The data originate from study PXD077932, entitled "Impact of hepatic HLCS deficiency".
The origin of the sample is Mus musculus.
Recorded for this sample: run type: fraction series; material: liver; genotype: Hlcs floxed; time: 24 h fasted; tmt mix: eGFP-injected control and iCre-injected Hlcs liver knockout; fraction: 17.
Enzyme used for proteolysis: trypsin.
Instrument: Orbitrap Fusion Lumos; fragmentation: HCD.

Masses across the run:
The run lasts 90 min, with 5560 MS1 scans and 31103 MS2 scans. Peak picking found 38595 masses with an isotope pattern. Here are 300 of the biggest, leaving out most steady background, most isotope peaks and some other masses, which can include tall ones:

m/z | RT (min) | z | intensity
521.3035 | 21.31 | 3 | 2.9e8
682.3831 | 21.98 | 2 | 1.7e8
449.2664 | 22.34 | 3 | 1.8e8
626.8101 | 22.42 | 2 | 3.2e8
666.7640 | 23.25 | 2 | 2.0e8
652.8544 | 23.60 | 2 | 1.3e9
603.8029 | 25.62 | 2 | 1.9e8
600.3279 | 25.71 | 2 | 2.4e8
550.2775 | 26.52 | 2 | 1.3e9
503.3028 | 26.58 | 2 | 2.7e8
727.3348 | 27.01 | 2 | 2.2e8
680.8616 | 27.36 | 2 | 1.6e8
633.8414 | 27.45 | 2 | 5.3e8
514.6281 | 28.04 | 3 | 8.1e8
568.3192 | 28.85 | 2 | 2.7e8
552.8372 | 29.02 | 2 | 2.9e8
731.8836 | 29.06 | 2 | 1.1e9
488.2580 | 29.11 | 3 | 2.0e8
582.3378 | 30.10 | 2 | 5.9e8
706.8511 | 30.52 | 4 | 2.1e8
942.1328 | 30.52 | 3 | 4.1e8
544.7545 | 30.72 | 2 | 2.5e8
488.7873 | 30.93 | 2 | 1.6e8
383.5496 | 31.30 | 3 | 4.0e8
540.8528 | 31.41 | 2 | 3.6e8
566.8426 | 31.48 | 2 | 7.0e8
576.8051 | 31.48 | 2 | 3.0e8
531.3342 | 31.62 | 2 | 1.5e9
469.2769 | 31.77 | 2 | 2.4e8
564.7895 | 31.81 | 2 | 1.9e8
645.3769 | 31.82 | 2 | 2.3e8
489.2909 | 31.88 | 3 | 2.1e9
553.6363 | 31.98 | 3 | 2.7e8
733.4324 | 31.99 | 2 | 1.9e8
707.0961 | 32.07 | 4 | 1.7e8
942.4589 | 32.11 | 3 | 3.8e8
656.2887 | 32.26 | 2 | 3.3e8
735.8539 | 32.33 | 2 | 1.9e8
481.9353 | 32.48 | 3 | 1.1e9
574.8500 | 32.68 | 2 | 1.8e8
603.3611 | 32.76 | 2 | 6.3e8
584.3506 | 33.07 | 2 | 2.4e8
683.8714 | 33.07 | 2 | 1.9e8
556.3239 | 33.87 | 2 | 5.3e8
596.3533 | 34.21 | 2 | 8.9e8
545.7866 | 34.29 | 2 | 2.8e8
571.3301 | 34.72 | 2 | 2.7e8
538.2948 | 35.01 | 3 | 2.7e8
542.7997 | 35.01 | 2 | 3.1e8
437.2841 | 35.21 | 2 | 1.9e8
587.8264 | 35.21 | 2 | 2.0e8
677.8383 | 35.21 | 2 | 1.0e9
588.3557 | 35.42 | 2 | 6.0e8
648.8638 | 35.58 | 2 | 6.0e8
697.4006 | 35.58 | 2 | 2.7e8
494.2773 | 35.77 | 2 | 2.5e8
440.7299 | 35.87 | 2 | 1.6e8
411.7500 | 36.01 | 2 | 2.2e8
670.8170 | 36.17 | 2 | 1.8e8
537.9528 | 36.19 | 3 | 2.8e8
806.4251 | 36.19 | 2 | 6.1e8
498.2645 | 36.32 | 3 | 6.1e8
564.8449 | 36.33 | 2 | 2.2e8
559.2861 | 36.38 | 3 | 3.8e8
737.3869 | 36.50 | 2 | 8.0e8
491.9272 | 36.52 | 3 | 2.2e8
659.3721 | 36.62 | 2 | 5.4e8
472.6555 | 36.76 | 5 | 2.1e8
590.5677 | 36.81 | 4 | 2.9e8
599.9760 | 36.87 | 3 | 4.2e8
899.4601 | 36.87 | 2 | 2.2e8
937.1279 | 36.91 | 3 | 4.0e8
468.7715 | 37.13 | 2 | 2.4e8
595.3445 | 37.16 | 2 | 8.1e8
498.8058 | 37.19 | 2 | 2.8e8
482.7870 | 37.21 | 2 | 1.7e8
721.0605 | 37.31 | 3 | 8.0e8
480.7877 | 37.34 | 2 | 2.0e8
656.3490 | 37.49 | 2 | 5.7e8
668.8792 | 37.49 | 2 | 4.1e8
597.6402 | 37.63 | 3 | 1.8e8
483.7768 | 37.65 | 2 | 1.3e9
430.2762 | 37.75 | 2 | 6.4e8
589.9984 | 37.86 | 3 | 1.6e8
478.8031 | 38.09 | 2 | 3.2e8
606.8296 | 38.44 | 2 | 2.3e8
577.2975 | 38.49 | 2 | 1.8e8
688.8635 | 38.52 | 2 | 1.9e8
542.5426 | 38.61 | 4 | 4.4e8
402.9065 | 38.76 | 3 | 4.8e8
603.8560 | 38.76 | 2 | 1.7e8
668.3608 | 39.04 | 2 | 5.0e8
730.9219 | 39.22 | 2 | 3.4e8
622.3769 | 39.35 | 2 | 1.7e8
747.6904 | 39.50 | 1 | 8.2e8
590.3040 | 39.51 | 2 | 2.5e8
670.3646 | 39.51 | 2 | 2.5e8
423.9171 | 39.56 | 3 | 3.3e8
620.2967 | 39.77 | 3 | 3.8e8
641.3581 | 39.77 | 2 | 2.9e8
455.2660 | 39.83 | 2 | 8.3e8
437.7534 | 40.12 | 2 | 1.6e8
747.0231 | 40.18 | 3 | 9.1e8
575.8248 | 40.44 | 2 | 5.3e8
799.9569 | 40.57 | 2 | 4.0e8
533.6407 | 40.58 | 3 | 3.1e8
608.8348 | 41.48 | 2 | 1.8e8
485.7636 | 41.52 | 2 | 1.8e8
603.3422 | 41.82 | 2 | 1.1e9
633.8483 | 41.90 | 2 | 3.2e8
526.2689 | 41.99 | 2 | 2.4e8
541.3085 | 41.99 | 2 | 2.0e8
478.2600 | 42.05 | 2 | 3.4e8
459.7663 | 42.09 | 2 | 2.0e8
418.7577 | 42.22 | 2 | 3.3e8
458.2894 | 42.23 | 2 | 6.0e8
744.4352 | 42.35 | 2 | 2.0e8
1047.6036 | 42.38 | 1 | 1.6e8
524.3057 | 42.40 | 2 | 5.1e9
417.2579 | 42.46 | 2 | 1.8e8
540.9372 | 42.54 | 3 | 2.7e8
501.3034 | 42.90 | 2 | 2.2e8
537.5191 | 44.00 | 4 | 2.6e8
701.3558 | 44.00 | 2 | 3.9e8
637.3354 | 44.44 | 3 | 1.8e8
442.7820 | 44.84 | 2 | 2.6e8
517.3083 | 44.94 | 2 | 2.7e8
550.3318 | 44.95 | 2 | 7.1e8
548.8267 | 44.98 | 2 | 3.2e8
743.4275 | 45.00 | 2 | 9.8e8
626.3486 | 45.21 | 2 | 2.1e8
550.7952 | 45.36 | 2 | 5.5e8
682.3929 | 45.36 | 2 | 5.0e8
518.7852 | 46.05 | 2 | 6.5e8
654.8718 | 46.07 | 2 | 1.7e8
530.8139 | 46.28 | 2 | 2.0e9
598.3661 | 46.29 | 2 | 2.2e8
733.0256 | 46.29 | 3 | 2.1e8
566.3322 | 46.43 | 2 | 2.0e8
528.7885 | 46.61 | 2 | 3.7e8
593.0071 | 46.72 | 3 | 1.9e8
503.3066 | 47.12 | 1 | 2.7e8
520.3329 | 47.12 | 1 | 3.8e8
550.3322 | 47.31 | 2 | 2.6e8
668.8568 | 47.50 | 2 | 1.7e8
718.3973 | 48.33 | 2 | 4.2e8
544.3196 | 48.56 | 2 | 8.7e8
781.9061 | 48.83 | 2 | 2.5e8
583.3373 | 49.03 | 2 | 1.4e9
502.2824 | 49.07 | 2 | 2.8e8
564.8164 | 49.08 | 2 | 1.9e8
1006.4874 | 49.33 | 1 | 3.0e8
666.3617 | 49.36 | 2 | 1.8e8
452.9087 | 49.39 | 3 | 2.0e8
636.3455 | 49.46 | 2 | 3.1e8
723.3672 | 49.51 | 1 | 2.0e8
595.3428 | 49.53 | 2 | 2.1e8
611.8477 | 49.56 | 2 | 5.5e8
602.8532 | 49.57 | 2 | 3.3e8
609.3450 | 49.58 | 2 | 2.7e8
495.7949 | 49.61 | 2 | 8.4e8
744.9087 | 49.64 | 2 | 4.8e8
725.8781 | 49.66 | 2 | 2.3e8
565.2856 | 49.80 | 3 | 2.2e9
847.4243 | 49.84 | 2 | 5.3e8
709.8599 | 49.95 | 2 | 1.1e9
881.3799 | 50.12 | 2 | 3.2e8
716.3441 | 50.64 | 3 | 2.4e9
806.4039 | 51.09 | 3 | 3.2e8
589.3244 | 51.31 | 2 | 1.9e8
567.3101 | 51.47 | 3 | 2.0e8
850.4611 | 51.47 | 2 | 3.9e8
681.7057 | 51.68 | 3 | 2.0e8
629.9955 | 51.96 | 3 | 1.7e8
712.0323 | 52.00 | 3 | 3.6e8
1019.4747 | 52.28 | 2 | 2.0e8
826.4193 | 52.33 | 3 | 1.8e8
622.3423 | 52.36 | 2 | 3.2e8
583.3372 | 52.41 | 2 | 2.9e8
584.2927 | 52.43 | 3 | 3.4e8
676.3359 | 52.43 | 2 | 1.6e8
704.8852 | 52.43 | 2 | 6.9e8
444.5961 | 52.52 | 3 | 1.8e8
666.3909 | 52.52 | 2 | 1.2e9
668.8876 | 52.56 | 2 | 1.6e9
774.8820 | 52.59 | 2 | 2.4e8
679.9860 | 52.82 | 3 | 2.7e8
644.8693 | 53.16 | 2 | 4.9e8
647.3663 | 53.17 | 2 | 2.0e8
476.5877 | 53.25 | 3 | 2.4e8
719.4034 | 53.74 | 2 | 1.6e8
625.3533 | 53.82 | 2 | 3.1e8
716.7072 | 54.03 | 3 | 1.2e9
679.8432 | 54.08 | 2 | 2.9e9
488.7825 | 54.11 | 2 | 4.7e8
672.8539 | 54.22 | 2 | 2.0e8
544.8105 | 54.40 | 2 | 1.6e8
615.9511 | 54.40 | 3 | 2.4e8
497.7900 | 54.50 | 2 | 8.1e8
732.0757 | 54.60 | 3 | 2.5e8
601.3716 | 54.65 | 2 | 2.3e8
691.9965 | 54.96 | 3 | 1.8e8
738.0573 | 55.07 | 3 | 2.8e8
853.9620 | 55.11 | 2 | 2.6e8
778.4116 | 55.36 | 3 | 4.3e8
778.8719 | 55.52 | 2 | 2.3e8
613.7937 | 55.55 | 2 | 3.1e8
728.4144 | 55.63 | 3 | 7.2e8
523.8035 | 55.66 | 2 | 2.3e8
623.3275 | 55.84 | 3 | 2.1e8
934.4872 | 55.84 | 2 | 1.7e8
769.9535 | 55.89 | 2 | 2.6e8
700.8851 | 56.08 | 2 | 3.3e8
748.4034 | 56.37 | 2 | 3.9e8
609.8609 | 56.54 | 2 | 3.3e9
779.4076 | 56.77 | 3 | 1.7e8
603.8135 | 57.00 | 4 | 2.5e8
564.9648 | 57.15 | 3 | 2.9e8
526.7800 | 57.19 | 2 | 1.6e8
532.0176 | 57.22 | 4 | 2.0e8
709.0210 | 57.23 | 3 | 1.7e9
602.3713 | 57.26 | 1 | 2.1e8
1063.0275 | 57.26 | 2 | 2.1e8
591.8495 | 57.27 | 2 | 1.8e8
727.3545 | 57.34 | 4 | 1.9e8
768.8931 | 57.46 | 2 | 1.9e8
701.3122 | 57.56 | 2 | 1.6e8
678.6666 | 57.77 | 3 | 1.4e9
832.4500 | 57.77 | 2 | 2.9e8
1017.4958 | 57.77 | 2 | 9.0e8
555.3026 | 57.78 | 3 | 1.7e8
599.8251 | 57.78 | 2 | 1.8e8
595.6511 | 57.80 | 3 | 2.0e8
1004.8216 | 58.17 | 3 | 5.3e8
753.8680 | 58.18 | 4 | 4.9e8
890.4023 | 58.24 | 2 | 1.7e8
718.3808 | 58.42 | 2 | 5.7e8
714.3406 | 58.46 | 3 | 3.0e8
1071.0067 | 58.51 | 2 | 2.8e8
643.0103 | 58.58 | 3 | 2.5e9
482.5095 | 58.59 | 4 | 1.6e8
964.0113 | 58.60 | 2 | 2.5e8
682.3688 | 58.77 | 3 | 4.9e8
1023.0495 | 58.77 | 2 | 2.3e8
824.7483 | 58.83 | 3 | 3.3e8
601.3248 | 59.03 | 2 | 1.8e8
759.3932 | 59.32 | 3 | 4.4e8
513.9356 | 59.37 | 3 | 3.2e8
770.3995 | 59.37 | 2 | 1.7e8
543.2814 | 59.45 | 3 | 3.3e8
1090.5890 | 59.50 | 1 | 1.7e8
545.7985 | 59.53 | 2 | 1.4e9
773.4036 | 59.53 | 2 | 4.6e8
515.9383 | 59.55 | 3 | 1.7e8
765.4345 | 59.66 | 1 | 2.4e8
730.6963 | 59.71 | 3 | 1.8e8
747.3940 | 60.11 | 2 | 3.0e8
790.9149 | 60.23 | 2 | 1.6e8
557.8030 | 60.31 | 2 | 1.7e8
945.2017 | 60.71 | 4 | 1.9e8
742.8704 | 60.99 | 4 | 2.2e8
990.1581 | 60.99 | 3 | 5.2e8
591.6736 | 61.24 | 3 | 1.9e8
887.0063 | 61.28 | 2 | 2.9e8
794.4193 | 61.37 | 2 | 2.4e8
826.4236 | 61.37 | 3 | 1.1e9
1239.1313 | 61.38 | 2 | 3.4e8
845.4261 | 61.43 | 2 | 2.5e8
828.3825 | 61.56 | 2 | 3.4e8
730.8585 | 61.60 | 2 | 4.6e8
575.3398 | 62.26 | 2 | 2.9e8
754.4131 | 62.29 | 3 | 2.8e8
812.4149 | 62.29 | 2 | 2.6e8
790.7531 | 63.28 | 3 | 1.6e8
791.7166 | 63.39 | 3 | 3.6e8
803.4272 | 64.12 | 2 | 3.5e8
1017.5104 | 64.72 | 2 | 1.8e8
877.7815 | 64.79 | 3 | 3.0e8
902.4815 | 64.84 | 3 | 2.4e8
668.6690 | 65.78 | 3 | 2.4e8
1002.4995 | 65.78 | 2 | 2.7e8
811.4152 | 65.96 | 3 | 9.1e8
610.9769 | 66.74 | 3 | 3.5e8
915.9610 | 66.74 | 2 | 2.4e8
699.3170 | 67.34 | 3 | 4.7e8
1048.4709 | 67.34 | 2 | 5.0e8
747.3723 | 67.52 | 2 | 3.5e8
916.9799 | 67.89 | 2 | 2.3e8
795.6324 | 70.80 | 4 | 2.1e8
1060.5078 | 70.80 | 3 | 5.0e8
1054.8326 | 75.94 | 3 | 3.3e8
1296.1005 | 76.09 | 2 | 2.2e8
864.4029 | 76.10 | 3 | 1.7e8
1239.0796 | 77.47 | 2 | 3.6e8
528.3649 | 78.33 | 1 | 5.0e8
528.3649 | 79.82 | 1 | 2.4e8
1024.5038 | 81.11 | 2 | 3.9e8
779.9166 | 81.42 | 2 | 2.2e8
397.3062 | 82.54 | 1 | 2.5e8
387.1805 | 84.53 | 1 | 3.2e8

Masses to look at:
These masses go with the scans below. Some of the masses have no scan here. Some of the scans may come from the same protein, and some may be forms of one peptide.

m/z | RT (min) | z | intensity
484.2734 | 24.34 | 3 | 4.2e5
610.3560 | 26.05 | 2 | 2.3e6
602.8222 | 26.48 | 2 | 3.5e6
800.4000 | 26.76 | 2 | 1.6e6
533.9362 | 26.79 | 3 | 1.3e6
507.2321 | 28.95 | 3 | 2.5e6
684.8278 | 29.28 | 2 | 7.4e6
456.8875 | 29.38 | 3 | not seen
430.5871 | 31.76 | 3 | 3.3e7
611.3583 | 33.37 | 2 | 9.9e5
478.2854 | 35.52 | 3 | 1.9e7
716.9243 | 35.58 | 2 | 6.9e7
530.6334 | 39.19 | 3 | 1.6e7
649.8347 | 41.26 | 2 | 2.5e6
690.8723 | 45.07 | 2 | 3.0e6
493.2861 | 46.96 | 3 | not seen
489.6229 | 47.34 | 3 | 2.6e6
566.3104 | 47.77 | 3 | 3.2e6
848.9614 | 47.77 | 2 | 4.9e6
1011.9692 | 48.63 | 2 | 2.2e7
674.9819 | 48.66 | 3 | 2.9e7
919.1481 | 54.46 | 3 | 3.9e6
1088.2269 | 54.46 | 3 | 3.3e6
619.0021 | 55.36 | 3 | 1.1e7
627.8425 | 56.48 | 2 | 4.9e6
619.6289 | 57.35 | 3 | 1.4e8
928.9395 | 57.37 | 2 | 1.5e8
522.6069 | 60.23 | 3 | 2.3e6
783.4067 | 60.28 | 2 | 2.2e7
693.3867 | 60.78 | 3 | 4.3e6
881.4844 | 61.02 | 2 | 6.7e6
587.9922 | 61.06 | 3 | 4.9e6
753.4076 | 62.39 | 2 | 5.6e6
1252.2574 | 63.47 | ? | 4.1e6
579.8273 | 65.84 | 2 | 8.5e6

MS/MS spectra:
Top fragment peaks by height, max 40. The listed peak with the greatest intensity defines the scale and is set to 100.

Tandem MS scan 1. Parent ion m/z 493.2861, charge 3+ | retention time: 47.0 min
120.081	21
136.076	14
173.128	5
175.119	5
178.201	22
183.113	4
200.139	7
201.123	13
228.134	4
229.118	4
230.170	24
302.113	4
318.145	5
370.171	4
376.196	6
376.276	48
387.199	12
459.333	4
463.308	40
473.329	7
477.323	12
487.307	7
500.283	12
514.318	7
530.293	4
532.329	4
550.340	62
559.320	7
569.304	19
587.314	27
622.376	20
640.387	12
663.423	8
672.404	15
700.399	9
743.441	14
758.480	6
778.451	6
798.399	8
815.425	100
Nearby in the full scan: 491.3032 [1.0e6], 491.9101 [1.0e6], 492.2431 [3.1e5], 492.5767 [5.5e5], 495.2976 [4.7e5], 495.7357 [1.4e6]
Fragment annotation: 815.425 is b7 | 550.340 is y3 | 376.276 is y1 | 463.308 is y2 | 587.314 is b5 | 230.170 is intact tag | 569.304 is b5-H2O | 672.404 is a6 | 201.123 is internal IS | 387.199 is b3 | 500.283 is b4 | 700.399 is b6 | 798.399 is b7-NH3 | 663.423 is y4 | 559.320 is a5 | 778.451 is y5 | 173.128 is internal IS-CO | 370.171 is b3-NH3 | 229.118 is internal ID | 532.329 is y3-H2O | 183.113 is internal IS-H2O
Proposed sequence: RTEISIDISSK(tmt) - secure

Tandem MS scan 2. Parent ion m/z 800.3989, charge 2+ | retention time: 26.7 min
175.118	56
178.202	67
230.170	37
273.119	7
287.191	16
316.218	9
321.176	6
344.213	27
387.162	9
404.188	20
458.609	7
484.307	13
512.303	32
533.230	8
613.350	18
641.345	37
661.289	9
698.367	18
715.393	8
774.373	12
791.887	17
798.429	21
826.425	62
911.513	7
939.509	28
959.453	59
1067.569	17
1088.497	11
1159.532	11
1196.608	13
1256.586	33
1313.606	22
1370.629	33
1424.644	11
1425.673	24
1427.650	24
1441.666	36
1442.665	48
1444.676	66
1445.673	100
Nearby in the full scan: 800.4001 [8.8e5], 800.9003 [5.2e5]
Fragment annotation: 826.425 is b7 | 959.453 is y8 | 175.118 is y1 | 641.345 is b5 | 230.170 is intact tag | 1256.586 is y11 | 512.303 is b4 | 939.509 is b8 | 344.213 is b2 | 1425.673 is b12 | 1313.606 is y12 | 798.429 is a7 | 404.188 is y3 | 613.350 is a5 | 698.367 is b6 | 791.887 is prec-NH3^2 | 1067.569 is b9 | 287.191 is b1 | 484.307 is a4 | 1196.608 is b10 | 774.373 is y6 | 1159.532 is y10 | 1088.497 is y9 | 316.218 is a2 | 387.162 is y3-NH3 | 661.289 is y5 | 533.230 is y4 | 911.513 is a8 | 273.119 is y2-NH3
Proposed sequence: (tmt)-GGPAEGQLQENDR - secure

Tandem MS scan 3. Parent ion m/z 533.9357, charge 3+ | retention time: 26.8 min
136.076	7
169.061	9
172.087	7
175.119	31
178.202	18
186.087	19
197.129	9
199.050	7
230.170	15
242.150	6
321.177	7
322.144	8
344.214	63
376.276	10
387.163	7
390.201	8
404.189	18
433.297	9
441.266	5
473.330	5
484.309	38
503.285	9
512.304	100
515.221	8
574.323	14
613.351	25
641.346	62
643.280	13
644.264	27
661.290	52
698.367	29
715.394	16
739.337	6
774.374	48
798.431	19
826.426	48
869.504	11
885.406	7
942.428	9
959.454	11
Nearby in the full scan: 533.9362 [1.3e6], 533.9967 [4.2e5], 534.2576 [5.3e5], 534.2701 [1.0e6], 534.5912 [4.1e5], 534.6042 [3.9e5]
The same neutral mass as scan 2, in a different charge state and at about the same time. Shared peaks include scan 2's b5, b6, b7, y1, y3, y5, y6 and y8.
Fragment annotation: 512.304 is b4 | 344.214 is b2 | 641.346 is b5 | 661.290 is y5 | 826.426 is b7 | 774.374 is y6 | 484.309 is a4 | 175.119 is y1 | 698.367 is b6 | 644.264 is y5-NH3 | 613.351 is a5 | 798.431 is a7 | 186.087 is internal GQ | 404.189 is y3 | 230.170 is intact tag | 643.280 is y5-H2O | 959.454 is y8 | 942.428 is y8-NH3 | 322.144 is y5-H2O^2 | 515.221 is y4-H2O | 885.406 is y7-NH3 | 387.163 is y3-NH3 | 242.150 is internal QL | 441.266 is b3
Proposed sequence: (tmt)-GGPAEGQLQENDR - secure

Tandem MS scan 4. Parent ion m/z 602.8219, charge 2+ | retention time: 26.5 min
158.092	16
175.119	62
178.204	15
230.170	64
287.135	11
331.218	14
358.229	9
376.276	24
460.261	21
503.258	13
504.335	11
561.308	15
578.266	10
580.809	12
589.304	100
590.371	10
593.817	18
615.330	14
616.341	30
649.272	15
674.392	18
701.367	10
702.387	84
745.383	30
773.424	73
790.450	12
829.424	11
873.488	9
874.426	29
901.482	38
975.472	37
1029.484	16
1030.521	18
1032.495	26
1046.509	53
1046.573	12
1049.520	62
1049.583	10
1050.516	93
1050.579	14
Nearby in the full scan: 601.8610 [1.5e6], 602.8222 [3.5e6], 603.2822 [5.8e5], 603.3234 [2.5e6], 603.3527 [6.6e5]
Fragment annotation: 589.304 is b3 | 702.387 is b4 | 773.424 is b5 | 230.170 is intact tag | 175.119 is y1 | 901.482 is b6 | 616.341 is y5 | 745.383 is y6 | 874.426 is y7 | 460.261 is b2 | 593.817 is prec-H2O^2 | 1030.521 is b7 | 674.392 is a4 | 158.092 is y1-NH3 | 561.308 is a3 | 331.218 is b1 | 503.258 is y4 | 287.135 is y2-NH3 | 873.488 is a6
Proposed sequence: (tmt)-TEEIAQER - secure

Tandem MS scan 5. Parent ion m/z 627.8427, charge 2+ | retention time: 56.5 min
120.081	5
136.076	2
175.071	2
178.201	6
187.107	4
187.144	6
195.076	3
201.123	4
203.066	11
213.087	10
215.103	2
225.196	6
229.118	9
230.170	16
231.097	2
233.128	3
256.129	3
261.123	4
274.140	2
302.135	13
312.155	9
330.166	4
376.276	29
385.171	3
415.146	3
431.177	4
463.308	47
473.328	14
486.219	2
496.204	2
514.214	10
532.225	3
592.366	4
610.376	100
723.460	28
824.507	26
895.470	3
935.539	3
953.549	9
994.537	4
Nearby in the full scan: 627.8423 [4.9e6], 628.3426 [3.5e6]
Fragment annotation: 610.376 is y3 | 463.308 is y2 | 376.276 is y1 | 723.460 is y4 | 824.507 is y5 | 230.170 is intact tag | 302.135 is b3 | 203.066 is b2 | 514.214 is b5-H2O | 213.087 is internal ET-H2O | 953.549 is y6 | 312.155 is internal VET-H2O | 229.118 is internal VE | 120.081 is immonium F | 330.166 is internal VET | 431.177 is b4 | 592.366 is y3-H2O | 187.107 is internal DV-CO | 201.123 is internal VE-CO | 935.539 is y6-H2O | 532.225 is b5 | 231.097 is internal ET | 215.103 is internal DV | 175.071 is a2 | 274.140 is a3
Proposed sequence: SDVETIFSK(tmt) - secure

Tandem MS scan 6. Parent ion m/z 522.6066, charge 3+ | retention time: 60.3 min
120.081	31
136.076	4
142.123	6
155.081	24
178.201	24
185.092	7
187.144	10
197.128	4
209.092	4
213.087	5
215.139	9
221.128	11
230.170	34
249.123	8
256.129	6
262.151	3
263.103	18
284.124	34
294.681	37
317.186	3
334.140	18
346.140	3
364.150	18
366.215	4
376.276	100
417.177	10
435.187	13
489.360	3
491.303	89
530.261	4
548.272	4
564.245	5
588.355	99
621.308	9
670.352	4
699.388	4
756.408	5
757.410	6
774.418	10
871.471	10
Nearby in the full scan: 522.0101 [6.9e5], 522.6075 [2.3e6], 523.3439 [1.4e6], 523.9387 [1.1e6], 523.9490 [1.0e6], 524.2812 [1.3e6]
Fragment annotation: 376.276 is y1 | 588.355 is y3 | 491.303 is y2 | 294.681 is y3^2 | 230.170 is intact tag | 284.124 is internal PGE | 120.081 is immonium F | 155.081 is internal PG | 263.103 is internal FD | 334.140 is internal FDA | 364.150 is internal TFD | 435.187 is internal TFDA | 221.128 is internal TF-CO | 187.144 is a2 | 871.471 is y6 | 774.418 is y5 | 215.139 is b2 | 249.123 is internal TF | 185.092 is internal PD-CO | 756.408 is y5-H2O | 213.087 is internal PD | 197.128 is b2-H2O | 699.388 is y4-H2O | 530.261 is b5-H2O | 548.272 is b5 | 346.140 is internal TFD-H2O
Proposed sequence: ITFDAFPGEPDK(tmt) - secure

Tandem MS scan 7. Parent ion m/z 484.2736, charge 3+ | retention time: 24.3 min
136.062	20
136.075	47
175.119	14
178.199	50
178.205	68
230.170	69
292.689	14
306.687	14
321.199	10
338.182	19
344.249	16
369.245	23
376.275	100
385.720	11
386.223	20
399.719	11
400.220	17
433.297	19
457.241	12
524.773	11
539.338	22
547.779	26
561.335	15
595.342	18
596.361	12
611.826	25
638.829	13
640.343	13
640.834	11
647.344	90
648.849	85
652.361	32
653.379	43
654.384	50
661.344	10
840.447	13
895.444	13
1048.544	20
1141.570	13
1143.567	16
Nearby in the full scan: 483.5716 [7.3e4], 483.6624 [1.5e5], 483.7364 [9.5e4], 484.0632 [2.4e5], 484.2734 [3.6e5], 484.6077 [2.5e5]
Fragment annotation: 376.275 is y1 | 230.170 is intact tag | 136.075 is immonium Y | 653.379 is y4 | 652.361 is b4-NH3 | 539.338 is y2 | 595.342 is b3-NH3 | 306.687 is b3^2 | 895.444 is b7-NH3 | 596.361 is y3 | 399.719 is b5^2
Proposed sequence: (tmt)-RPEGEGGYK(tmt) - secure

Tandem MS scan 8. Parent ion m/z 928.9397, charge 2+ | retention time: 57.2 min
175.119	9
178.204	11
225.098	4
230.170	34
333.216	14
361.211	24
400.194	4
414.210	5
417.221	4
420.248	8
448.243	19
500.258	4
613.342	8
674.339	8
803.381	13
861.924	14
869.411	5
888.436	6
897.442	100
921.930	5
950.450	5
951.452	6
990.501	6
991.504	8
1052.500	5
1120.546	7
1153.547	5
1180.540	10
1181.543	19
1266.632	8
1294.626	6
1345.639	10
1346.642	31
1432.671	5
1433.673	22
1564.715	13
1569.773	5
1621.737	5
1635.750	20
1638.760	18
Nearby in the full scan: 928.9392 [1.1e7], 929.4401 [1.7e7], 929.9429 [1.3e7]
Fragment annotation: 230.170 is intact tag | 361.211 is b1 | 448.243 is b2 | 333.216 is a1 | 803.381 is b5 | 1180.540 is b8 | 1345.639 is y11-CH4SO | 175.119 is y1 | 420.248 is a2 | 674.339 is b4 | 613.342 is y5-CH4SO | 990.501 is y8-CH4SO | 951.452 is b6 isotope | 950.450 is b6 | 1432.671 is y12-CH4SO | 500.258 is y4-CH4SO | 417.221 is y3 | 400.194 is y3-NH3
Proposed sequence: (tmt)-MSPEEFTEIM(ox)NQR - secure

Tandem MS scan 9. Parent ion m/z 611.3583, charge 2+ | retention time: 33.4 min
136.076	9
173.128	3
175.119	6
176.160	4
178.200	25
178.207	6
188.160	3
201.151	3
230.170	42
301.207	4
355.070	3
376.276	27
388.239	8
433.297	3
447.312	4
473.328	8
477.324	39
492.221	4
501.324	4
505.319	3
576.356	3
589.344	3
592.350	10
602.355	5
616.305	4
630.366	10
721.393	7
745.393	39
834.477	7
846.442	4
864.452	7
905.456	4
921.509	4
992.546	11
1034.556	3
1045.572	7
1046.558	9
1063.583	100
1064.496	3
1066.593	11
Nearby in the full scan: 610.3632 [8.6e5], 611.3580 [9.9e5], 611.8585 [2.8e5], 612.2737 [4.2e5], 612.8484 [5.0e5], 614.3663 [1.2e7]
Fragment annotation: 230.170 is intact tag | 745.393 is b5 | 477.324 is y2 | 376.276 is y1 | 388.239 is b2 | 834.477 is y5 | 602.355 is prec-H2O^2 | 301.207 is b1 | 921.509 is y6 | 846.442 is b6 | 589.344 is y3-NH3
Proposed sequence: (tmt)-ASDLETK(tmt) - uncertain; else (tmt)-ASLDETK(tmt) - outside chance
Two adjacent residues could be the other way round.

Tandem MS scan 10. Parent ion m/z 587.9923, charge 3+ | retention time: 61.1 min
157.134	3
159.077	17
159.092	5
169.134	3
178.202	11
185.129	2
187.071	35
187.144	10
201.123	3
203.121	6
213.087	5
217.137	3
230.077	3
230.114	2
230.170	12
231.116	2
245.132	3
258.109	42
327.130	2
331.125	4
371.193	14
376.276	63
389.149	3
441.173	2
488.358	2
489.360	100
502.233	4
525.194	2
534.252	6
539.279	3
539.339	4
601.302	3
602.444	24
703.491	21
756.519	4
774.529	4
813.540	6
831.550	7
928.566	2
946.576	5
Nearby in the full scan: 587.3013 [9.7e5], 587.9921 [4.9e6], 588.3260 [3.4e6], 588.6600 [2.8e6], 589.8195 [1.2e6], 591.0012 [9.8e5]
Fragment annotation: 489.360 is y2 | 376.276 is y1 | 258.109 is b3 | 187.071 is b2 | 602.444 is y3 | 703.491 is y4 | 159.077 is a2 | 371.193 is b4 | 230.170 is intact tag | 831.550 is y6 | 203.121 is internal MV-CO | 813.540 is y6-H2O | 946.576 is y7 | 502.233 is b5 | 331.125 is internal TND | 756.519 is y5-H2O | 774.529 is y5 | 230.077 is internal ND | 157.134 is internal AL-CO | 201.123 is internal VT | 245.132 is internal LM | 217.137 is internal LM-CO | 601.302 is b6 | 231.116 is internal MV | 928.566 is y7-H2O | 230.114 is a3 | 185.129 is internal AL
Proposed sequence: DAALMVTNDGATILK(tmt) - secure

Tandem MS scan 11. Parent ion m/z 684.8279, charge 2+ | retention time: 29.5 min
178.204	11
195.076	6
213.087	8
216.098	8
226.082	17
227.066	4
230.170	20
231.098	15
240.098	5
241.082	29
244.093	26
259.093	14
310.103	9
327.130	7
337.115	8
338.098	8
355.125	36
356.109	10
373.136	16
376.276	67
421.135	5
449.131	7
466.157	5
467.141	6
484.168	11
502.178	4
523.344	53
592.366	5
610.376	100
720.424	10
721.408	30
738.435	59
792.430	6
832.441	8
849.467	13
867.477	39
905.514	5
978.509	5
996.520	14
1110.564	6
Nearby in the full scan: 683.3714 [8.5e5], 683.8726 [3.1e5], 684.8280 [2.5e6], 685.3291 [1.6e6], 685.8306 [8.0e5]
Fragment annotation: 610.376 is y3 | 376.276 is y1 | 738.435 is y4 | 523.344 is y2 | 867.477 is y5 | 355.125 is b3-H2O | 721.408 is y4-NH3 | 241.082 is b2-H2O | 244.093 is internal EN | 230.170 is intact tag | 226.082 is internal EN-H2O | 373.136 is b3 | 231.098 is a2 | 996.520 is y6 | 259.093 is b2 | 849.467 is y5-H2O | 484.168 is b4-H2O | 720.424 is y4-H2O | 356.109 is b3-NH3 | 216.098 is internal QS | 1110.564 is y7 | 592.366 is y3-H2O | 978.509 is y6-H2O | 502.178 is b4
Proposed sequence: EENEEQSFK(tmt) - secure

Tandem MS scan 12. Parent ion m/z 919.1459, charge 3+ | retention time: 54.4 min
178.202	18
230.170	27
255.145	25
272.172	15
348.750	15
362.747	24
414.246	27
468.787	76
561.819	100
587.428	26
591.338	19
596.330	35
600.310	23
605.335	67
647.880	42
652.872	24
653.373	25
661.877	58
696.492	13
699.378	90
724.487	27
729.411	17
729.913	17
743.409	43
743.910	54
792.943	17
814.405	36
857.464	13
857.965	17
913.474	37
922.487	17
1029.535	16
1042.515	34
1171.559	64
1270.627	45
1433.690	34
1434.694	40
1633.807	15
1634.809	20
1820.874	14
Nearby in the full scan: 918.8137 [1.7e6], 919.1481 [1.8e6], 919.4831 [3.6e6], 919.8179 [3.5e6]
Fragment annotation: 561.819 is b6^2 | 699.378 is y7 | 468.787 is b4^2 | 605.335 is b7^2 | 1171.559 is y11 | 661.877 is b8^2 | 743.910 is b9^2 isotope | 1270.627 is y12 | 743.409 is b9^2 | 1434.694 is y13 isotope | 913.474 is y9 | 814.405 is y8 | 596.330 is b7-H2O^2 | 1042.515 is y10 | 1433.690 is y13 | 724.487 is b2 | 230.170 is intact tag | 414.246 is y4 | 587.428 is b1 | 255.145 is y2-NH3 | 653.373 is b8-H2O^2 isotope | 652.872 is b8-H2O^2 | 362.747 is b2^2 | 600.310 is y6 | 1634.809 is y15 isotope | 857.965 is b11^2 isotope | 792.943 is b10^2 | 272.172 is y2 | 1633.807 is y15 | 857.464 is b11^2 | 696.492 is a2
Proposed sequence: (tmt)-K(tmt)HPDADSLYVEEVDVGEAAPR - secure

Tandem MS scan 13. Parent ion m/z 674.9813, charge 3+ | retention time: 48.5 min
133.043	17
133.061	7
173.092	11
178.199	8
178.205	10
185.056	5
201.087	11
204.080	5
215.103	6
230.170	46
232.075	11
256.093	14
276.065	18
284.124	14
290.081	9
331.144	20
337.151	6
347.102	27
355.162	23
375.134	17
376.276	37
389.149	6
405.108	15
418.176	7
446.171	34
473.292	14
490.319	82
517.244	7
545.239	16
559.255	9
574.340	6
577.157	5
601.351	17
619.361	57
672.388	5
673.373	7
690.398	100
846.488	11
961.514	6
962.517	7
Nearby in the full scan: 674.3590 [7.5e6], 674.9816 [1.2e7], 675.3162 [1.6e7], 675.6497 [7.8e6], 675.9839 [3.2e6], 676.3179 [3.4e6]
Fragment annotation: 690.398 is y4 | 490.319 is y2 | 619.361 is y3 | 230.170 is intact tag | 376.276 is y1 | 446.171 is b4 | 347.102 is internal DC(cam)A | 331.144 is internal C(cam)AV | 276.065 is internal DC(cam) | 133.043 is immonium C(cam) | 375.134 is b3 | 601.351 is y3-H2O | 545.239 is b5 | 405.108 is internal DC(cam)E | 473.292 is y2-NH3 | 173.092 is internal AE-CO | 846.488 is y6 | 201.087 is internal AE | 232.075 is internal C(cam)A | 290.081 is internal C(cam)E | 673.373 is y4-NH3 | 517.244 is a5 | 418.176 is a4 | 215.103 is b2 | 389.149 is internal LDC(cam) | 961.514 is y7 | 204.080 is internal C(cam)A-CO | 672.388 is y4-H2O
Proposed sequence: VDC(cam)AVLDC(cam)EDGVAENK(tmt) - secure

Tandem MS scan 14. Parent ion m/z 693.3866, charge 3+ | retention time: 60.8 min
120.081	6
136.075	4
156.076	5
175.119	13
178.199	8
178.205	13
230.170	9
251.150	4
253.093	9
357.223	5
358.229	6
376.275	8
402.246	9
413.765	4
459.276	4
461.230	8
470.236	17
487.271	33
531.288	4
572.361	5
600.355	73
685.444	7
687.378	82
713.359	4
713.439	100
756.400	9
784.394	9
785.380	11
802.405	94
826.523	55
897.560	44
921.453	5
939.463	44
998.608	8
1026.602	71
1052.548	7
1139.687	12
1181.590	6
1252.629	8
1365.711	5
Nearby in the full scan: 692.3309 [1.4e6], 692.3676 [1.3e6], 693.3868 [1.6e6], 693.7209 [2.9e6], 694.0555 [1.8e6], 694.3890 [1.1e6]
Fragment annotation: 713.439 is b4 | 802.405 is y7 | 687.378 is y6 | 600.355 is b3 | 1026.602 is b7 | 826.523 is b5 | 897.560 is b6 | 939.463 is y8 | 487.271 is b2 | 470.236 is y8^2 | 175.119 is y1 | 1139.687 is b8 | 785.380 is y7-NH3 | 784.394 is y7-H2O | 253.093 is internal HN(deam) | 402.246 is y3 | 230.170 is intact tag | 461.230 is y8-H2O^2 | 1252.629 is y11 | 998.608 is a7 | 685.444 is a4 | 1052.548 is y9 | 358.229 is b1 | 1181.590 is y10 | 572.361 is a3 | 1365.711 is y12 | 921.453 is y8-H2O | 459.276 is a2 | 531.288 is y4 | 251.150 is internal IH
Proposed sequence: (tmt)-QELILAEIHN(deam)GVEQVR - secure

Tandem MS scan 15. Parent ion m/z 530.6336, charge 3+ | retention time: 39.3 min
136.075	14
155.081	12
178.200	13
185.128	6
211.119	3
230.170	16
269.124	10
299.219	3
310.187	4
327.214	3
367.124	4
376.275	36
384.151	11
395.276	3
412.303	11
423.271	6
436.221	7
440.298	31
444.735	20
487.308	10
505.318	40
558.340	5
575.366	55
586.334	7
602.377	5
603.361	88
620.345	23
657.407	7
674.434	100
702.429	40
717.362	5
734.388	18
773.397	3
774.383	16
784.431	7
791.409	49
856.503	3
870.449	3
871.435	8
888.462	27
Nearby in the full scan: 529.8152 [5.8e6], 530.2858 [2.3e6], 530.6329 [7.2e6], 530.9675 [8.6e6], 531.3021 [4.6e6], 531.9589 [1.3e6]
Fragment annotation: 674.434 is a6 | 603.361 is b5 | 575.366 is a5 | 791.409 is y5 | 505.318 is y2 | 702.429 is b6 | 376.275 is y1 | 440.298 is b4 | 888.462 is y6 | 620.345 is y3 | 444.735 is y6^2 | 734.388 is y4 | 774.383 is y5-NH3 | 230.170 is intact tag | 136.075 is immonium Y | 155.081 is internal PG | 412.303 is a4 | 384.151 is internal PGND | 269.124 is internal PGN | 487.308 is y2-H2O | 871.435 is y6-NH3 | 586.334 is b5-NH3 | 436.221 is y6-NH3^2 | 423.271 is b4-NH3 | 717.362 is y4-NH3 | 310.187 is b3-NH3 | 856.503 is b8 | 327.214 is b3 | 870.449 is y6-H2O | 299.219 is a3 | 211.119 is b2-NH3 | 773.397 is y5-H2O
Proposed sequence: RAVLYVPGNDEK(tmt) - secure

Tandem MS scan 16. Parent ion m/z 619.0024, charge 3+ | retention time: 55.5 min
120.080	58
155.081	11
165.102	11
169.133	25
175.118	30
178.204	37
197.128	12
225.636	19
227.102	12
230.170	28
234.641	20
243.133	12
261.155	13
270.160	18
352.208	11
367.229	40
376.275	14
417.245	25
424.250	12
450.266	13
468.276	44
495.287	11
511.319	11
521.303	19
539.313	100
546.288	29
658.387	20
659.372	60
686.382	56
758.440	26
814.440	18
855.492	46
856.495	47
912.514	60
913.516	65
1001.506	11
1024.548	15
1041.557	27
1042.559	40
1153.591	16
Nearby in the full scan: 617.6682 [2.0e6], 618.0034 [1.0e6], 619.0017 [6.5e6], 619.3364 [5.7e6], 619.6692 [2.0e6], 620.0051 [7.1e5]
Fragment annotation: 539.313 is b3 | 913.516 is y8 isotope | 659.372 is y5 | 912.514 is y8 | 120.080 is immonium F | 686.382 is b4 | 856.495 is y7 isotope | 855.492 is y7 | 468.276 is b2 | 367.229 is b1 | 175.118 is y1 | 546.288 is y4 | 230.170 is intact tag | 1041.557 is y9 | 758.440 is y6 | 169.133 is internal PV-CO | 417.245 is y3 | 658.387 is a4 | 234.641 is b2^2 | 521.303 is b3-H2O | 225.636 is b2-H2O^2 | 814.440 is b5 | 270.160 is b3^2 | 450.266 is b2-H2O | 261.155 is b3-H2O^2 | 243.133 is internal LE | 197.128 is internal PV | 511.319 is a3 | 155.081 is internal GP
Proposed sequence: (tmt)-HTAFQEGPVLELER - secure

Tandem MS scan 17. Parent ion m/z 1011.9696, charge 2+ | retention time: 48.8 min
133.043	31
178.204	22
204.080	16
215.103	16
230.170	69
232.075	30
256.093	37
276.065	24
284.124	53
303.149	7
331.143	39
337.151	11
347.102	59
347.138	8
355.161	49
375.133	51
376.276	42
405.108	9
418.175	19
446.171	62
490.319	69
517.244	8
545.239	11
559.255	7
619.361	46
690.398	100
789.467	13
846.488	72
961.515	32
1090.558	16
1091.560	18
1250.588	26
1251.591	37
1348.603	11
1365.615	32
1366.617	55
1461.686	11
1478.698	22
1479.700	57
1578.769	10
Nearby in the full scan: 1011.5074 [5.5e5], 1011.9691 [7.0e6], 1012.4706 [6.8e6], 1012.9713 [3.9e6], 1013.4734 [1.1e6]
Same neutral mass as scan 13, at another charge and at about the same time. The peaks in common include scan 13's b4, b5, y1, y2, y3, y4, y6 and y7.
Fragment annotation: 690.398 is y4 | 846.488 is y6 | 230.170 is intact tag | 490.319 is y2 | 446.171 is b4 | 347.102 is internal DC(cam)A | 375.133 is b3 | 619.361 is y3 | 376.276 is y1 | 331.143 is internal C(cam)AV | 1251.591 is y9 isotope | 1365.615 is y10 | 961.515 is y7 | 133.043 is immonium C(cam) | 232.075 is internal C(cam)A | 1250.588 is y9 | 276.065 is internal DC(cam) | 1478.698 is y11 | 418.175 is a4 | 1091.560 is y8 isotope | 1090.558 is y8 | 204.080 is internal C(cam)A-CO | 215.103 is b2 | 789.467 is y5 | 545.239 is b5 | 405.108 is internal DC(cam)E | 517.244 is a5 | 347.138 is a3
Proposed sequence: VDC(cam)AVLDC(cam)EDGVAENK(tmt) - secure

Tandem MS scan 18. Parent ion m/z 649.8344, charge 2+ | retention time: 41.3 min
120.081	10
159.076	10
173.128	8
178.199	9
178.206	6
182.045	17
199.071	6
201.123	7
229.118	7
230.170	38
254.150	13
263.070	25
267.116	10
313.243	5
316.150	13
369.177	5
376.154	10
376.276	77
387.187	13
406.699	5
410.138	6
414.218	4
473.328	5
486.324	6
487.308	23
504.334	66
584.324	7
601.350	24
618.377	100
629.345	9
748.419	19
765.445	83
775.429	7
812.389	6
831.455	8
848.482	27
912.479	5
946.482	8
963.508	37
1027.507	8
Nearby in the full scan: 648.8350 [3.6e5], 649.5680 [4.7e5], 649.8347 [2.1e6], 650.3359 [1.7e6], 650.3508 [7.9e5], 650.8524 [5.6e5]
Fragment annotation: 618.377 is y3 | 765.445 is y4 | 376.276 is y1 | 504.334 is y2 | 230.170 is intact tag | 963.508 is y6-CH4SO | 848.482 is y5-CH4SO | 263.070 is internal DM(ox) | 601.350 is y3-NH3 | 487.308 is y2-NH3 | 748.419 is y4-NH3 | 316.150 is internal SLD | 387.187 is b4 | 254.150 is b3-H2O | 120.081 is immonium F | 159.076 is b2 | 376.154 is internal LDM(ox) | 173.128 is internal SL-CO | 1027.507 is y6 | 201.123 is internal SL | 229.118 is internal LD | 486.324 is y2-H2O | 410.138 is internal DM(ox)F | 912.479 is y5 | 369.177 is b4-H2O
Proposed sequence: ASLDM(ox)FNQK(tmt) - secure

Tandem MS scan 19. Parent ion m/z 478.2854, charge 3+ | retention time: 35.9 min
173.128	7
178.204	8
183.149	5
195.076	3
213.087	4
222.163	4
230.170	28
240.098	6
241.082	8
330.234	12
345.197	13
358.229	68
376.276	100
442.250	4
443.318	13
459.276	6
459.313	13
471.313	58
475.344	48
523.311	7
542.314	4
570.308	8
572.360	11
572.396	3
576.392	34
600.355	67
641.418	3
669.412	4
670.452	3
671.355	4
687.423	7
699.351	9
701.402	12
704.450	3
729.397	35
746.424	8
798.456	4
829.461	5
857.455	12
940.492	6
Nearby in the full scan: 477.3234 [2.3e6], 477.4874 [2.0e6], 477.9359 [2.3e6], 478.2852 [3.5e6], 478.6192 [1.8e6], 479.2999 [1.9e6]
Fragment annotation: 376.276 is y1 | 358.229 is b1 | 600.355 is b3 | 471.313 is b2 | 475.344 is y2 | 729.397 is b4 | 576.392 is y3 | 230.170 is intact tag | 443.318 is a2 | 701.402 is a4 | 330.234 is a1 | 857.455 is b5 | 572.360 is a3 | 687.423 is y4-NH3 | 940.492 is b6-H2O | 829.461 is a5 | 704.450 is y4
Proposed sequence: (tmt)-QIEEQTVK(tmt) - secure

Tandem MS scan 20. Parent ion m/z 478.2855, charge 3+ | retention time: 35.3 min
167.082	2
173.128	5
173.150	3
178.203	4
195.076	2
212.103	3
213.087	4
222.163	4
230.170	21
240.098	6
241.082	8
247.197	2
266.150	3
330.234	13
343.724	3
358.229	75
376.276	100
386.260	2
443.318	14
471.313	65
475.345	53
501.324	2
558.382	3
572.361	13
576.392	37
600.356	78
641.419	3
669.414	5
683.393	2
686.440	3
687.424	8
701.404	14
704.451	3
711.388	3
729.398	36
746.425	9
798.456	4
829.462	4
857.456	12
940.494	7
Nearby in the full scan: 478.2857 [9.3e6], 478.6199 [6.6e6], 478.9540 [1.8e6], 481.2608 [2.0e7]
The same precursor as scan 19. Recurring here: scan 19's b2, b3, b4, b5, y1, y2, y3 and y4.
Fragment annotation: 376.276 is y1 | 600.356 is b3 | 358.229 is b1 | 471.313 is b2 | 475.345 is y2 | 576.392 is y3 | 729.398 is b4 | 230.170 is intact tag | 443.318 is a2 | 701.404 is a4 | 572.361 is a3 | 330.234 is a1 | 857.456 is b5 | 687.424 is y4-NH3 | 940.494 is b6-H2O | 829.462 is a5 | 704.451 is y4 | 711.388 is b4-H2O | 343.724 is y4-H2O^2 | 558.382 is y3-H2O | 686.440 is y4-H2O
Proposed sequence: (tmt)-QIEEQTVK(tmt) - secure

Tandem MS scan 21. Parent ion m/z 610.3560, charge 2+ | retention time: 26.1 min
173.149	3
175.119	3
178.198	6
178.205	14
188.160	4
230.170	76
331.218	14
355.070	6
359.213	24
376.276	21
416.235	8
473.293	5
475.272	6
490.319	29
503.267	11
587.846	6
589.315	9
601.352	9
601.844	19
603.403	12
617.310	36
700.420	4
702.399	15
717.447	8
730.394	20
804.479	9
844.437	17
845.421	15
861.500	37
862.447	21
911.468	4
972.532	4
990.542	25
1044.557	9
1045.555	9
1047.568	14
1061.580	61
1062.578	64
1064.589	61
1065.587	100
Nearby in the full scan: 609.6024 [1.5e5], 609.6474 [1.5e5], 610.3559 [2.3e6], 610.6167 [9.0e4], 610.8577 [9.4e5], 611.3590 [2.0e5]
Fragment annotation: 230.170 is intact tag | 861.500 is y6 | 617.310 is b4 | 490.319 is y2 | 359.213 is b1 | 376.276 is y1 | 730.394 is b5 | 601.844 is prec-NH3^2 | 844.437 is b6 | 702.399 is a5 | 331.218 is a1 | 603.403 is y3 | 503.267 is b3 | 804.479 is y5 | 601.352 is prec-H2O^2 | 589.315 is a4 | 717.447 is y4 | 416.235 is b2 | 475.272 is a3 | 473.293 is y2-NH3 | 700.420 is y4-NH3
Proposed sequence: (tmt)-EGSNINK(tmt) - secure

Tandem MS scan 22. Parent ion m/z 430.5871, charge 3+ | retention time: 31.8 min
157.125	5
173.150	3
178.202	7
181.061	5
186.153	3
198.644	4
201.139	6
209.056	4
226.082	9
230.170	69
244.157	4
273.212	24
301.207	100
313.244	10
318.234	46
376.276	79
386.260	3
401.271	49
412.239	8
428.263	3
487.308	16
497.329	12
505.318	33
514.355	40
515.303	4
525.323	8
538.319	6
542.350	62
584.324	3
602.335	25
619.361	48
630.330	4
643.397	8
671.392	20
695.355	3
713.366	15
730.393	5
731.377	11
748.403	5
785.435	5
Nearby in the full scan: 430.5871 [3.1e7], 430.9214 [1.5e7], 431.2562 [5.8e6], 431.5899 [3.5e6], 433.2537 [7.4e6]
Fragment annotation: 301.207 is b1 | 376.276 is y1 | 230.170 is intact tag | 542.350 is b3 | 401.271 is a2 | 619.361 is y3 | 514.355 is a3 | 505.318 is y2 | 602.335 is y3-NH3 | 273.212 is a1 | 671.392 is b4 | 487.308 is y2-H2O | 731.377 is y4-NH3 | 643.397 is a4 | 525.323 is b3-NH3 | 412.239 is b2-NH3 | 730.393 is y4-H2O | 785.435 is b5 | 748.403 is y4 | 244.157 is y2-H2O^2
Proposed sequence: (tmt)-AQLENEK(tmt) - secure

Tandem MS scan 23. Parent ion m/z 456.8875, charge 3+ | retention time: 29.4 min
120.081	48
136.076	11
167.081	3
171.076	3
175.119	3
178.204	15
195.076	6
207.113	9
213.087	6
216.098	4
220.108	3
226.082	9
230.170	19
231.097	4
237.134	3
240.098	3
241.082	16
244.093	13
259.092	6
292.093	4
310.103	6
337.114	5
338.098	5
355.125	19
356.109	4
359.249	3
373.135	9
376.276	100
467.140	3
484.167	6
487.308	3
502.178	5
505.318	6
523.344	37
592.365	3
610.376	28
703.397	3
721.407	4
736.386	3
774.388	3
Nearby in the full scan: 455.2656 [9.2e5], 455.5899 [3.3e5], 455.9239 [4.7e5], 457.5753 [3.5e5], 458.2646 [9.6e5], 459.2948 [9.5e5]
Same neutral mass as scan 11, in a different charge state and at about the same time. The peaks in common include scan 11's b2, b3, b4, y1, y2 and y3.
Fragment annotation: 376.276 is y1 | 120.081 is immonium F | 523.344 is y2 | 610.376 is y3 | 230.170 is intact tag | 355.125 is b3-H2O | 241.082 is b2-H2O | 244.093 is internal EN | 373.135 is b3 | 226.082 is internal EN-H2O | 259.092 is b2 | 484.167 is b4-H2O | 502.178 is b4 | 356.109 is b3-NH3 | 231.097 is a2 | 216.098 is internal QS | 721.407 is y4-NH3 | 592.365 is y3-H2O | 359.249 is y1-NH3
Proposed sequence: EENEEQSFK(tmt) - secure

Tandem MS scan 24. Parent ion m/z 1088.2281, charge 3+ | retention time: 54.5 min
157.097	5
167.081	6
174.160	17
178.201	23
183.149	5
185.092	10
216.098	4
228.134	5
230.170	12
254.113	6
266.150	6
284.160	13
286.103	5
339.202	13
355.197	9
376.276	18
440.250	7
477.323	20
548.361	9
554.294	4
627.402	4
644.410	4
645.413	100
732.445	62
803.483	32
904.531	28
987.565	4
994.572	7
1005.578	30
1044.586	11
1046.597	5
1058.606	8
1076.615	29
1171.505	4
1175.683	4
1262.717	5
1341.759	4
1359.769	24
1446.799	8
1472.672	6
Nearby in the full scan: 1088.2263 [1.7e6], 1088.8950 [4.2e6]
Fragment annotation: 645.413 is y4 | 732.445 is y5 | 803.483 is y6 | 1005.578 is y8 | 1076.615 is y9 | 904.531 is y7 | 1359.769 is y12 | 477.323 is y2 | 376.276 is y1 | 339.202 is internal PLQ | 284.160 is b3-H2O | 230.170 is intact tag | 185.092 is internal SP | 355.197 is internal PSVA | 548.361 is y3 | 1446.799 is y13 | 1058.606 is y9-H2O | 440.250 is internal TPLQ | 167.081 is internal SP-H2O | 1472.672 is b14-H2O | 157.097 is internal SP-CO | 1262.717 is y11 | 228.134 is internal VQ | 554.294 is internal PLQTN | 1341.759 is y12-H2O | 216.098 is internal TN | 1175.683 is y10 | 627.402 is y4-H2O | 987.565 is y8-H2O
Proposed sequence: LSTPLQTNC(cam)TASESVVQSPSVATTASPATK(tmt) - probable

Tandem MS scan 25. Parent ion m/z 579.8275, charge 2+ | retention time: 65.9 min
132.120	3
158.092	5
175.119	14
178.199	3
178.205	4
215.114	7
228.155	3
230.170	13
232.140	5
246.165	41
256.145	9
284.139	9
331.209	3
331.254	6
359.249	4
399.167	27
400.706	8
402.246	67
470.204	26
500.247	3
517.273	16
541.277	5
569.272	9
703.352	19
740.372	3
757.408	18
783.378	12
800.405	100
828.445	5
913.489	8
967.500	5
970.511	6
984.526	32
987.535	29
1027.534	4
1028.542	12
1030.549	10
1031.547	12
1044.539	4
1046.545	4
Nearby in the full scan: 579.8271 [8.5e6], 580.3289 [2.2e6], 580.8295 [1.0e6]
Fragment annotation: no assignments
Proposed sequence: unidentified

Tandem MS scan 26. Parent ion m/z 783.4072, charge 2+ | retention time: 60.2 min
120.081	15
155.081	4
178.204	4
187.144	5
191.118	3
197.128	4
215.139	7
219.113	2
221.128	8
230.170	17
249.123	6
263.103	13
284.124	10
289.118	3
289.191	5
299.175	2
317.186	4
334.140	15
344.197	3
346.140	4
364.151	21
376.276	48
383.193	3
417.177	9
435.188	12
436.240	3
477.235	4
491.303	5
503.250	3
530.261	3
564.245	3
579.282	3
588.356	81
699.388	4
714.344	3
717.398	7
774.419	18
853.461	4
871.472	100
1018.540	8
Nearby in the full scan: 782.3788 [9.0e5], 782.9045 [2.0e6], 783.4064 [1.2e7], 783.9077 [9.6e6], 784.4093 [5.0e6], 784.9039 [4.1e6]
The same neutral mass as scan 6, at another charge and at about the same time. Shared peaks include scan 6's b2, y1, y2, y3, y5 and y6.
Fragment annotation: 871.472 is y6 | 588.356 is y3 | 376.276 is y1 | 364.151 is internal TFD | 774.419 is y5 | 230.170 is intact tag | 334.140 is internal FDA | 120.081 is immonium F | 263.103 is internal FD | 435.188 is internal TFDA | 284.124 is internal PGE | 1018.540 is y7 | 221.128 is internal TF-CO | 215.139 is b2 | 717.398 is y4 | 249.123 is internal TF | 491.303 is y2 | 187.144 is a2 | 155.081 is internal PG | 699.388 is y4-H2O | 197.128 is b2-H2O | 853.461 is y6-H2O | 346.140 is internal TFD-H2O | 477.235 is b4 | 344.197 is b3-H2O | 436.240 is y6^2 | 191.118 is internal AF-CO | 530.261 is b5-H2O | 219.113 is internal AF
Proposed sequence: ITFDAFPGEPDK(tmt) - secure

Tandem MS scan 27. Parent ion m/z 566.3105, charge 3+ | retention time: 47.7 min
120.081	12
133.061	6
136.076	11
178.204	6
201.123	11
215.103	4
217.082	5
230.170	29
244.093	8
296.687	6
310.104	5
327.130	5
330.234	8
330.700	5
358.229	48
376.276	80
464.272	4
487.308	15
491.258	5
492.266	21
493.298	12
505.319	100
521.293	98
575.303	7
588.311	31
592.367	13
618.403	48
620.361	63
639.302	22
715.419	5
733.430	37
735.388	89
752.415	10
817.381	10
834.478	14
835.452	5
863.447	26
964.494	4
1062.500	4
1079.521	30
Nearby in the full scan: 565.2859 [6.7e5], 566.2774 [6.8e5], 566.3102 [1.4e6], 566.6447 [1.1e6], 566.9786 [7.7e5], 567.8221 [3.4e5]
Fragment annotation: 505.319 is y2 | 521.293 is b2 | 735.388 is b4 | 376.276 is y1 | 620.361 is b3 | 358.229 is b1 | 618.403 is y3 | 733.430 is y4 | 1079.521 is b7 | 230.170 is intact tag | 863.447 is b5 | 487.308 is y2-H2O | 834.478 is y5 | 592.367 is a3 | 493.298 is a2 | 136.076 is immonium Y | 244.093 is internal DQ | 330.234 is a1 | 835.452 is a5 | 715.419 is y4-H2O | 217.082 is internal TD | 215.103 is internal VD | 1062.500 is b7-NH3 | 964.494 is b6
Proposed sequence: (tmt)-QYVDQTDLEK(tmt) - secure

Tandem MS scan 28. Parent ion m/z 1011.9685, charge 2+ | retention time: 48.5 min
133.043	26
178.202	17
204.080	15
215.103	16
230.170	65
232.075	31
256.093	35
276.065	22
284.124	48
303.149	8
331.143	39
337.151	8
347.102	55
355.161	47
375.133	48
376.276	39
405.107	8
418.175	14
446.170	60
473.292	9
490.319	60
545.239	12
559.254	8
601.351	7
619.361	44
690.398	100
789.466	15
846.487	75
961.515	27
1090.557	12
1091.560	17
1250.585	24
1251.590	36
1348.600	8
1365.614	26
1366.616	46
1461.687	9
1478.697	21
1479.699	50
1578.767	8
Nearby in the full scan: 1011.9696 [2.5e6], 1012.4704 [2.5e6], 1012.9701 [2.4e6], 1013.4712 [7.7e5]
The same neutral mass as scan 13, in a different charge state and at about the same time. Shared peaks include that scan's b4, b5, y1, y2, y3, y4, y6 and y7.
Fragment annotation: 690.398 is y4 | 846.487 is y6 | 230.170 is intact tag | 490.319 is y2 | 446.170 is b4 | 347.102 is internal DC(cam)A | 375.133 is b3 | 619.361 is y3 | 376.276 is y1 | 331.143 is internal C(cam)AV | 1251.590 is y9 isotope | 232.075 is internal C(cam)A | 961.515 is y7 | 133.043 is immonium C(cam) | 1365.614 is y10 | 1250.585 is y9 | 276.065 is internal DC(cam) | 1478.697 is y11 | 215.103 is b2 | 204.080 is internal C(cam)A-CO | 789.466 is y5 | 418.175 is a4 | 1090.557 is y8 | 545.239 is b5 | 473.292 is y2-NH3 | 1348.600 is y10-NH3 | 405.107 is internal DC(cam)E | 601.351 is y3-H2O
Proposed sequence: VDC(cam)AVLDC(cam)EDGVAENK(tmt) - secure

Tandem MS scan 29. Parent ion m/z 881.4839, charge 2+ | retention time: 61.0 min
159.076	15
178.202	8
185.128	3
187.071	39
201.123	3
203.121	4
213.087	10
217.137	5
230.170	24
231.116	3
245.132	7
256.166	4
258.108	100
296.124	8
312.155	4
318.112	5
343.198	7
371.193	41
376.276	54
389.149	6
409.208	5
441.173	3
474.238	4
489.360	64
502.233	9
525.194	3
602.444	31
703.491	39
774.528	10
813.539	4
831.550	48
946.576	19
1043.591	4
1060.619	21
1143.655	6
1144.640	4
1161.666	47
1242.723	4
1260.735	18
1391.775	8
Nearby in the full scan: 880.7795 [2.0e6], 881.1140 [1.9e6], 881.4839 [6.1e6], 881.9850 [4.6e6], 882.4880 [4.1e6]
The same neutral mass as scan 10, at another charge and at about the same time. Shared peaks include scan 10's b5, y1, y2, y3, y4, y5, y6 and y7.
Fragment annotation: 258.108 is b3 | 489.360 is y2 | 376.276 is y1 | 831.550 is y6 | 1161.666 is y9 | 371.193 is b4 | 187.071 is b2 | 703.491 is y4 | 602.444 is y3 | 230.170 is intact tag | 1060.619 is y8 | 946.576 is y7 | 1260.735 is y10 | 159.076 is a2 | 774.528 is y5 | 502.233 is b5 | 1391.775 is y11 | 343.198 is a4 | 245.132 is internal LM | 1143.655 is y9-H2O | 217.137 is internal LM-CO | 1144.640 is y9-NH3 | 203.121 is internal MV-CO | 256.166 is internal AAL | 474.238 is a5 | 1043.591 is y8-NH3 | 1242.723 is y10-H2O | 813.539 is y6-H2O | 201.123 is internal VT | 185.128 is internal AL | 231.116 is internal MV
Proposed sequence: DAALMVTNDGATILK(tmt) - secure

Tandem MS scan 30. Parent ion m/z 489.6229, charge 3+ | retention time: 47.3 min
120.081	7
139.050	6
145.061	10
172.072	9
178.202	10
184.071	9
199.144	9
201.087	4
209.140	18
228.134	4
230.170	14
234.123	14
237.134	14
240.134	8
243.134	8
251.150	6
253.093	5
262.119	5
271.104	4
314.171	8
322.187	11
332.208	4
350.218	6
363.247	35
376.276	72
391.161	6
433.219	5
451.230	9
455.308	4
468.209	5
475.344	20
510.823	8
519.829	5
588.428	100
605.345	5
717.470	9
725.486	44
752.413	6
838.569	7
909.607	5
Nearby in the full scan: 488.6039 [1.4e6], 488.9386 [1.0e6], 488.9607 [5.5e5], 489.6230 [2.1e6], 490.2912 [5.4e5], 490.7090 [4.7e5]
Fragment annotation: 588.428 is y3 | 376.276 is y1 | 725.486 is y4 | 363.247 is y4^2 | 209.140 is internal HV-CO | 230.170 is intact tag | 237.134 is internal HV | 322.187 is internal AIH | 145.061 is b2 | 451.230 is internal EAIH | 172.072 is internal GN | 184.071 is b3-H2O | 243.134 is internal LE | 314.171 is internal LEA | 510.823 is y7-H2O^2 | 838.569 is y5 | 350.218 is internal IHV | 251.150 is internal IH | 519.829 is y7^2 | 909.607 is y6 | 455.308 is y6^2 | 228.134 is internal NL | 201.087 is internal EA
Proposed sequence: GSGNLEAIHVIK(tmt) - probable

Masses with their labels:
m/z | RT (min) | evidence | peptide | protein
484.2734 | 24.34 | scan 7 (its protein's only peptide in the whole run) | (tmt)-RPEGEGGYK(tmt) | Cdhr5 (rests on one peptide)
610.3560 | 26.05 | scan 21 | (tmt)-EGSNINK(tmt) | Kif13b
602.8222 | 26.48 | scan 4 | (tmt)-TEEIAQER | Kif13b
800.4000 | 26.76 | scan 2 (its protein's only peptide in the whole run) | (tmt)-GGPAEGQLQENDR | Tjp1 (rests on one peptide)
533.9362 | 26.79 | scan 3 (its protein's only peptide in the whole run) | (tmt)-GGPAEGQLQENDR | Tjp1 (rests on one peptide)
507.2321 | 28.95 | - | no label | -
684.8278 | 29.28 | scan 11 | EENEEQSFK(tmt) | Kif13b
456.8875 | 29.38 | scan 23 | EENEEQSFK(tmt) | Kif13b
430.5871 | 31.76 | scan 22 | (tmt)-AQLENEK(tmt) | Rdx (or a close relative)
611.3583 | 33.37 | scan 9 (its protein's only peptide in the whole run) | (tmt)-ASDLETK(tmt) (only a guess) | Coil, if the peptide is right (rests on one peptide)
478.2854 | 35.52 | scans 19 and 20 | (tmt)-QIEEQTVK(tmt) | Rdx
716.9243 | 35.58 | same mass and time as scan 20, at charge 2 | (tmt)-QIEEQTVK(tmt) | Rdx
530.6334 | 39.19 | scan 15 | RAVLYVPGNDEK(tmt) | Clybl
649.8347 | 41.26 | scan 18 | ASLDM(ox)FNQK(tmt) | Hmgcs2
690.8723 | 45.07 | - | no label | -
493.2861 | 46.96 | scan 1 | RTEISIDISSK(tmt) | Septin9
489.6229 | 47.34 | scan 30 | GSGNLEAIHVIK(tmt) | Cct2
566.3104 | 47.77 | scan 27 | (tmt)-QYVDQTDLEK(tmt) | Hmgcs2
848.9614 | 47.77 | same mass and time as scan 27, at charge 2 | (tmt)-QYVDQTDLEK(tmt) | Hmgcs2
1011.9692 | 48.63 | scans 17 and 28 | VDC(cam)AVLDC(cam)EDGVAENK(tmt) | Clybl
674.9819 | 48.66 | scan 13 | VDC(cam)AVLDC(cam)EDGVAENK(tmt) | Clybl
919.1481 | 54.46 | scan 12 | (tmt)-K(tmt)HPDADSLYVEEVDVGEAAPR | Aimp1
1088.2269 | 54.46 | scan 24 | LSTPLQTNC(cam)TASESVVQSPSVATTASPATK(tmt) | Aimp1
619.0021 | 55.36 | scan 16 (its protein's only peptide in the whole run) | (tmt)-HTAFQEGPVLELER | Mmab (rests on one peptide)
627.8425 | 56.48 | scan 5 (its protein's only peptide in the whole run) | SDVETIFSK(tmt) | Raly (rests on one peptide)
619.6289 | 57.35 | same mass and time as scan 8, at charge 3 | (tmt)-MSPEEFTEIM(ox)NQR | Hmgcs2
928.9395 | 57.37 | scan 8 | (tmt)-MSPEEFTEIM(ox)NQR | Hmgcs2
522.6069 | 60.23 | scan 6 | ITFDAFPGEPDK(tmt) | Aimp1
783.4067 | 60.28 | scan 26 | ITFDAFPGEPDK(tmt) | Aimp1
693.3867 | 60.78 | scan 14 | (tmt)-QELILAEIHN(deam)GVEQVR | Aimp1
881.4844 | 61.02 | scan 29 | DAALMVTNDGATILK(tmt) | Cct2
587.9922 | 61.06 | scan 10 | DAALMVTNDGATILK(tmt) | Cct2
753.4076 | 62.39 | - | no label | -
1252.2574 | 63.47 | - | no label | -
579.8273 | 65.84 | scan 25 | no label | -

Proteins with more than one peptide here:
- Scans 4, 11, 21 and 23: 3 peptides of Kinesin family member 13B (Kif13b, A0A286YCV9). These scans cover residues 137-145, 272-278 and 418-425 of its 1847 residues.
- Scans 6, 12, 14, 24 and 26: 4 peptides of Aminoacyl tRNA synthase complex-interacting multifunctional protein 1 (Aimp1, P31230). These scans cover residues 64-79, 82-111, 165-185 and 249-260 of its 310 residues.
- Scans 8, 18 and 27: 3 peptides of Hydroxymethylglutaryl-CoA synthase, mitochondrial (Hmgcs2, P54869). These scans cover residues 66-75, 359-367 and 455-467 of its 508 residues.
- Scans 10, 29 and 30: 2 peptides of T-complex protein 1 subunit beta (Cct2, P80314). These scans cover residues 58-72 and 192-203 of its 535 residues.
- Scans 13, 15, 17 and 28: 2 peptides of Citramalyl-CoA lyase, mitochondrial (Clybl, Q8R4N0). These scans cover residues 44-55 and 65-80 of its 338 residues.
- Scans 19, 20 and 22: 2 peptides of Radixin (Rdx, P26043). These scans cover residues 321-327 and 353-360 of its 583 residues. 1 of the peptides could also come from a close relative.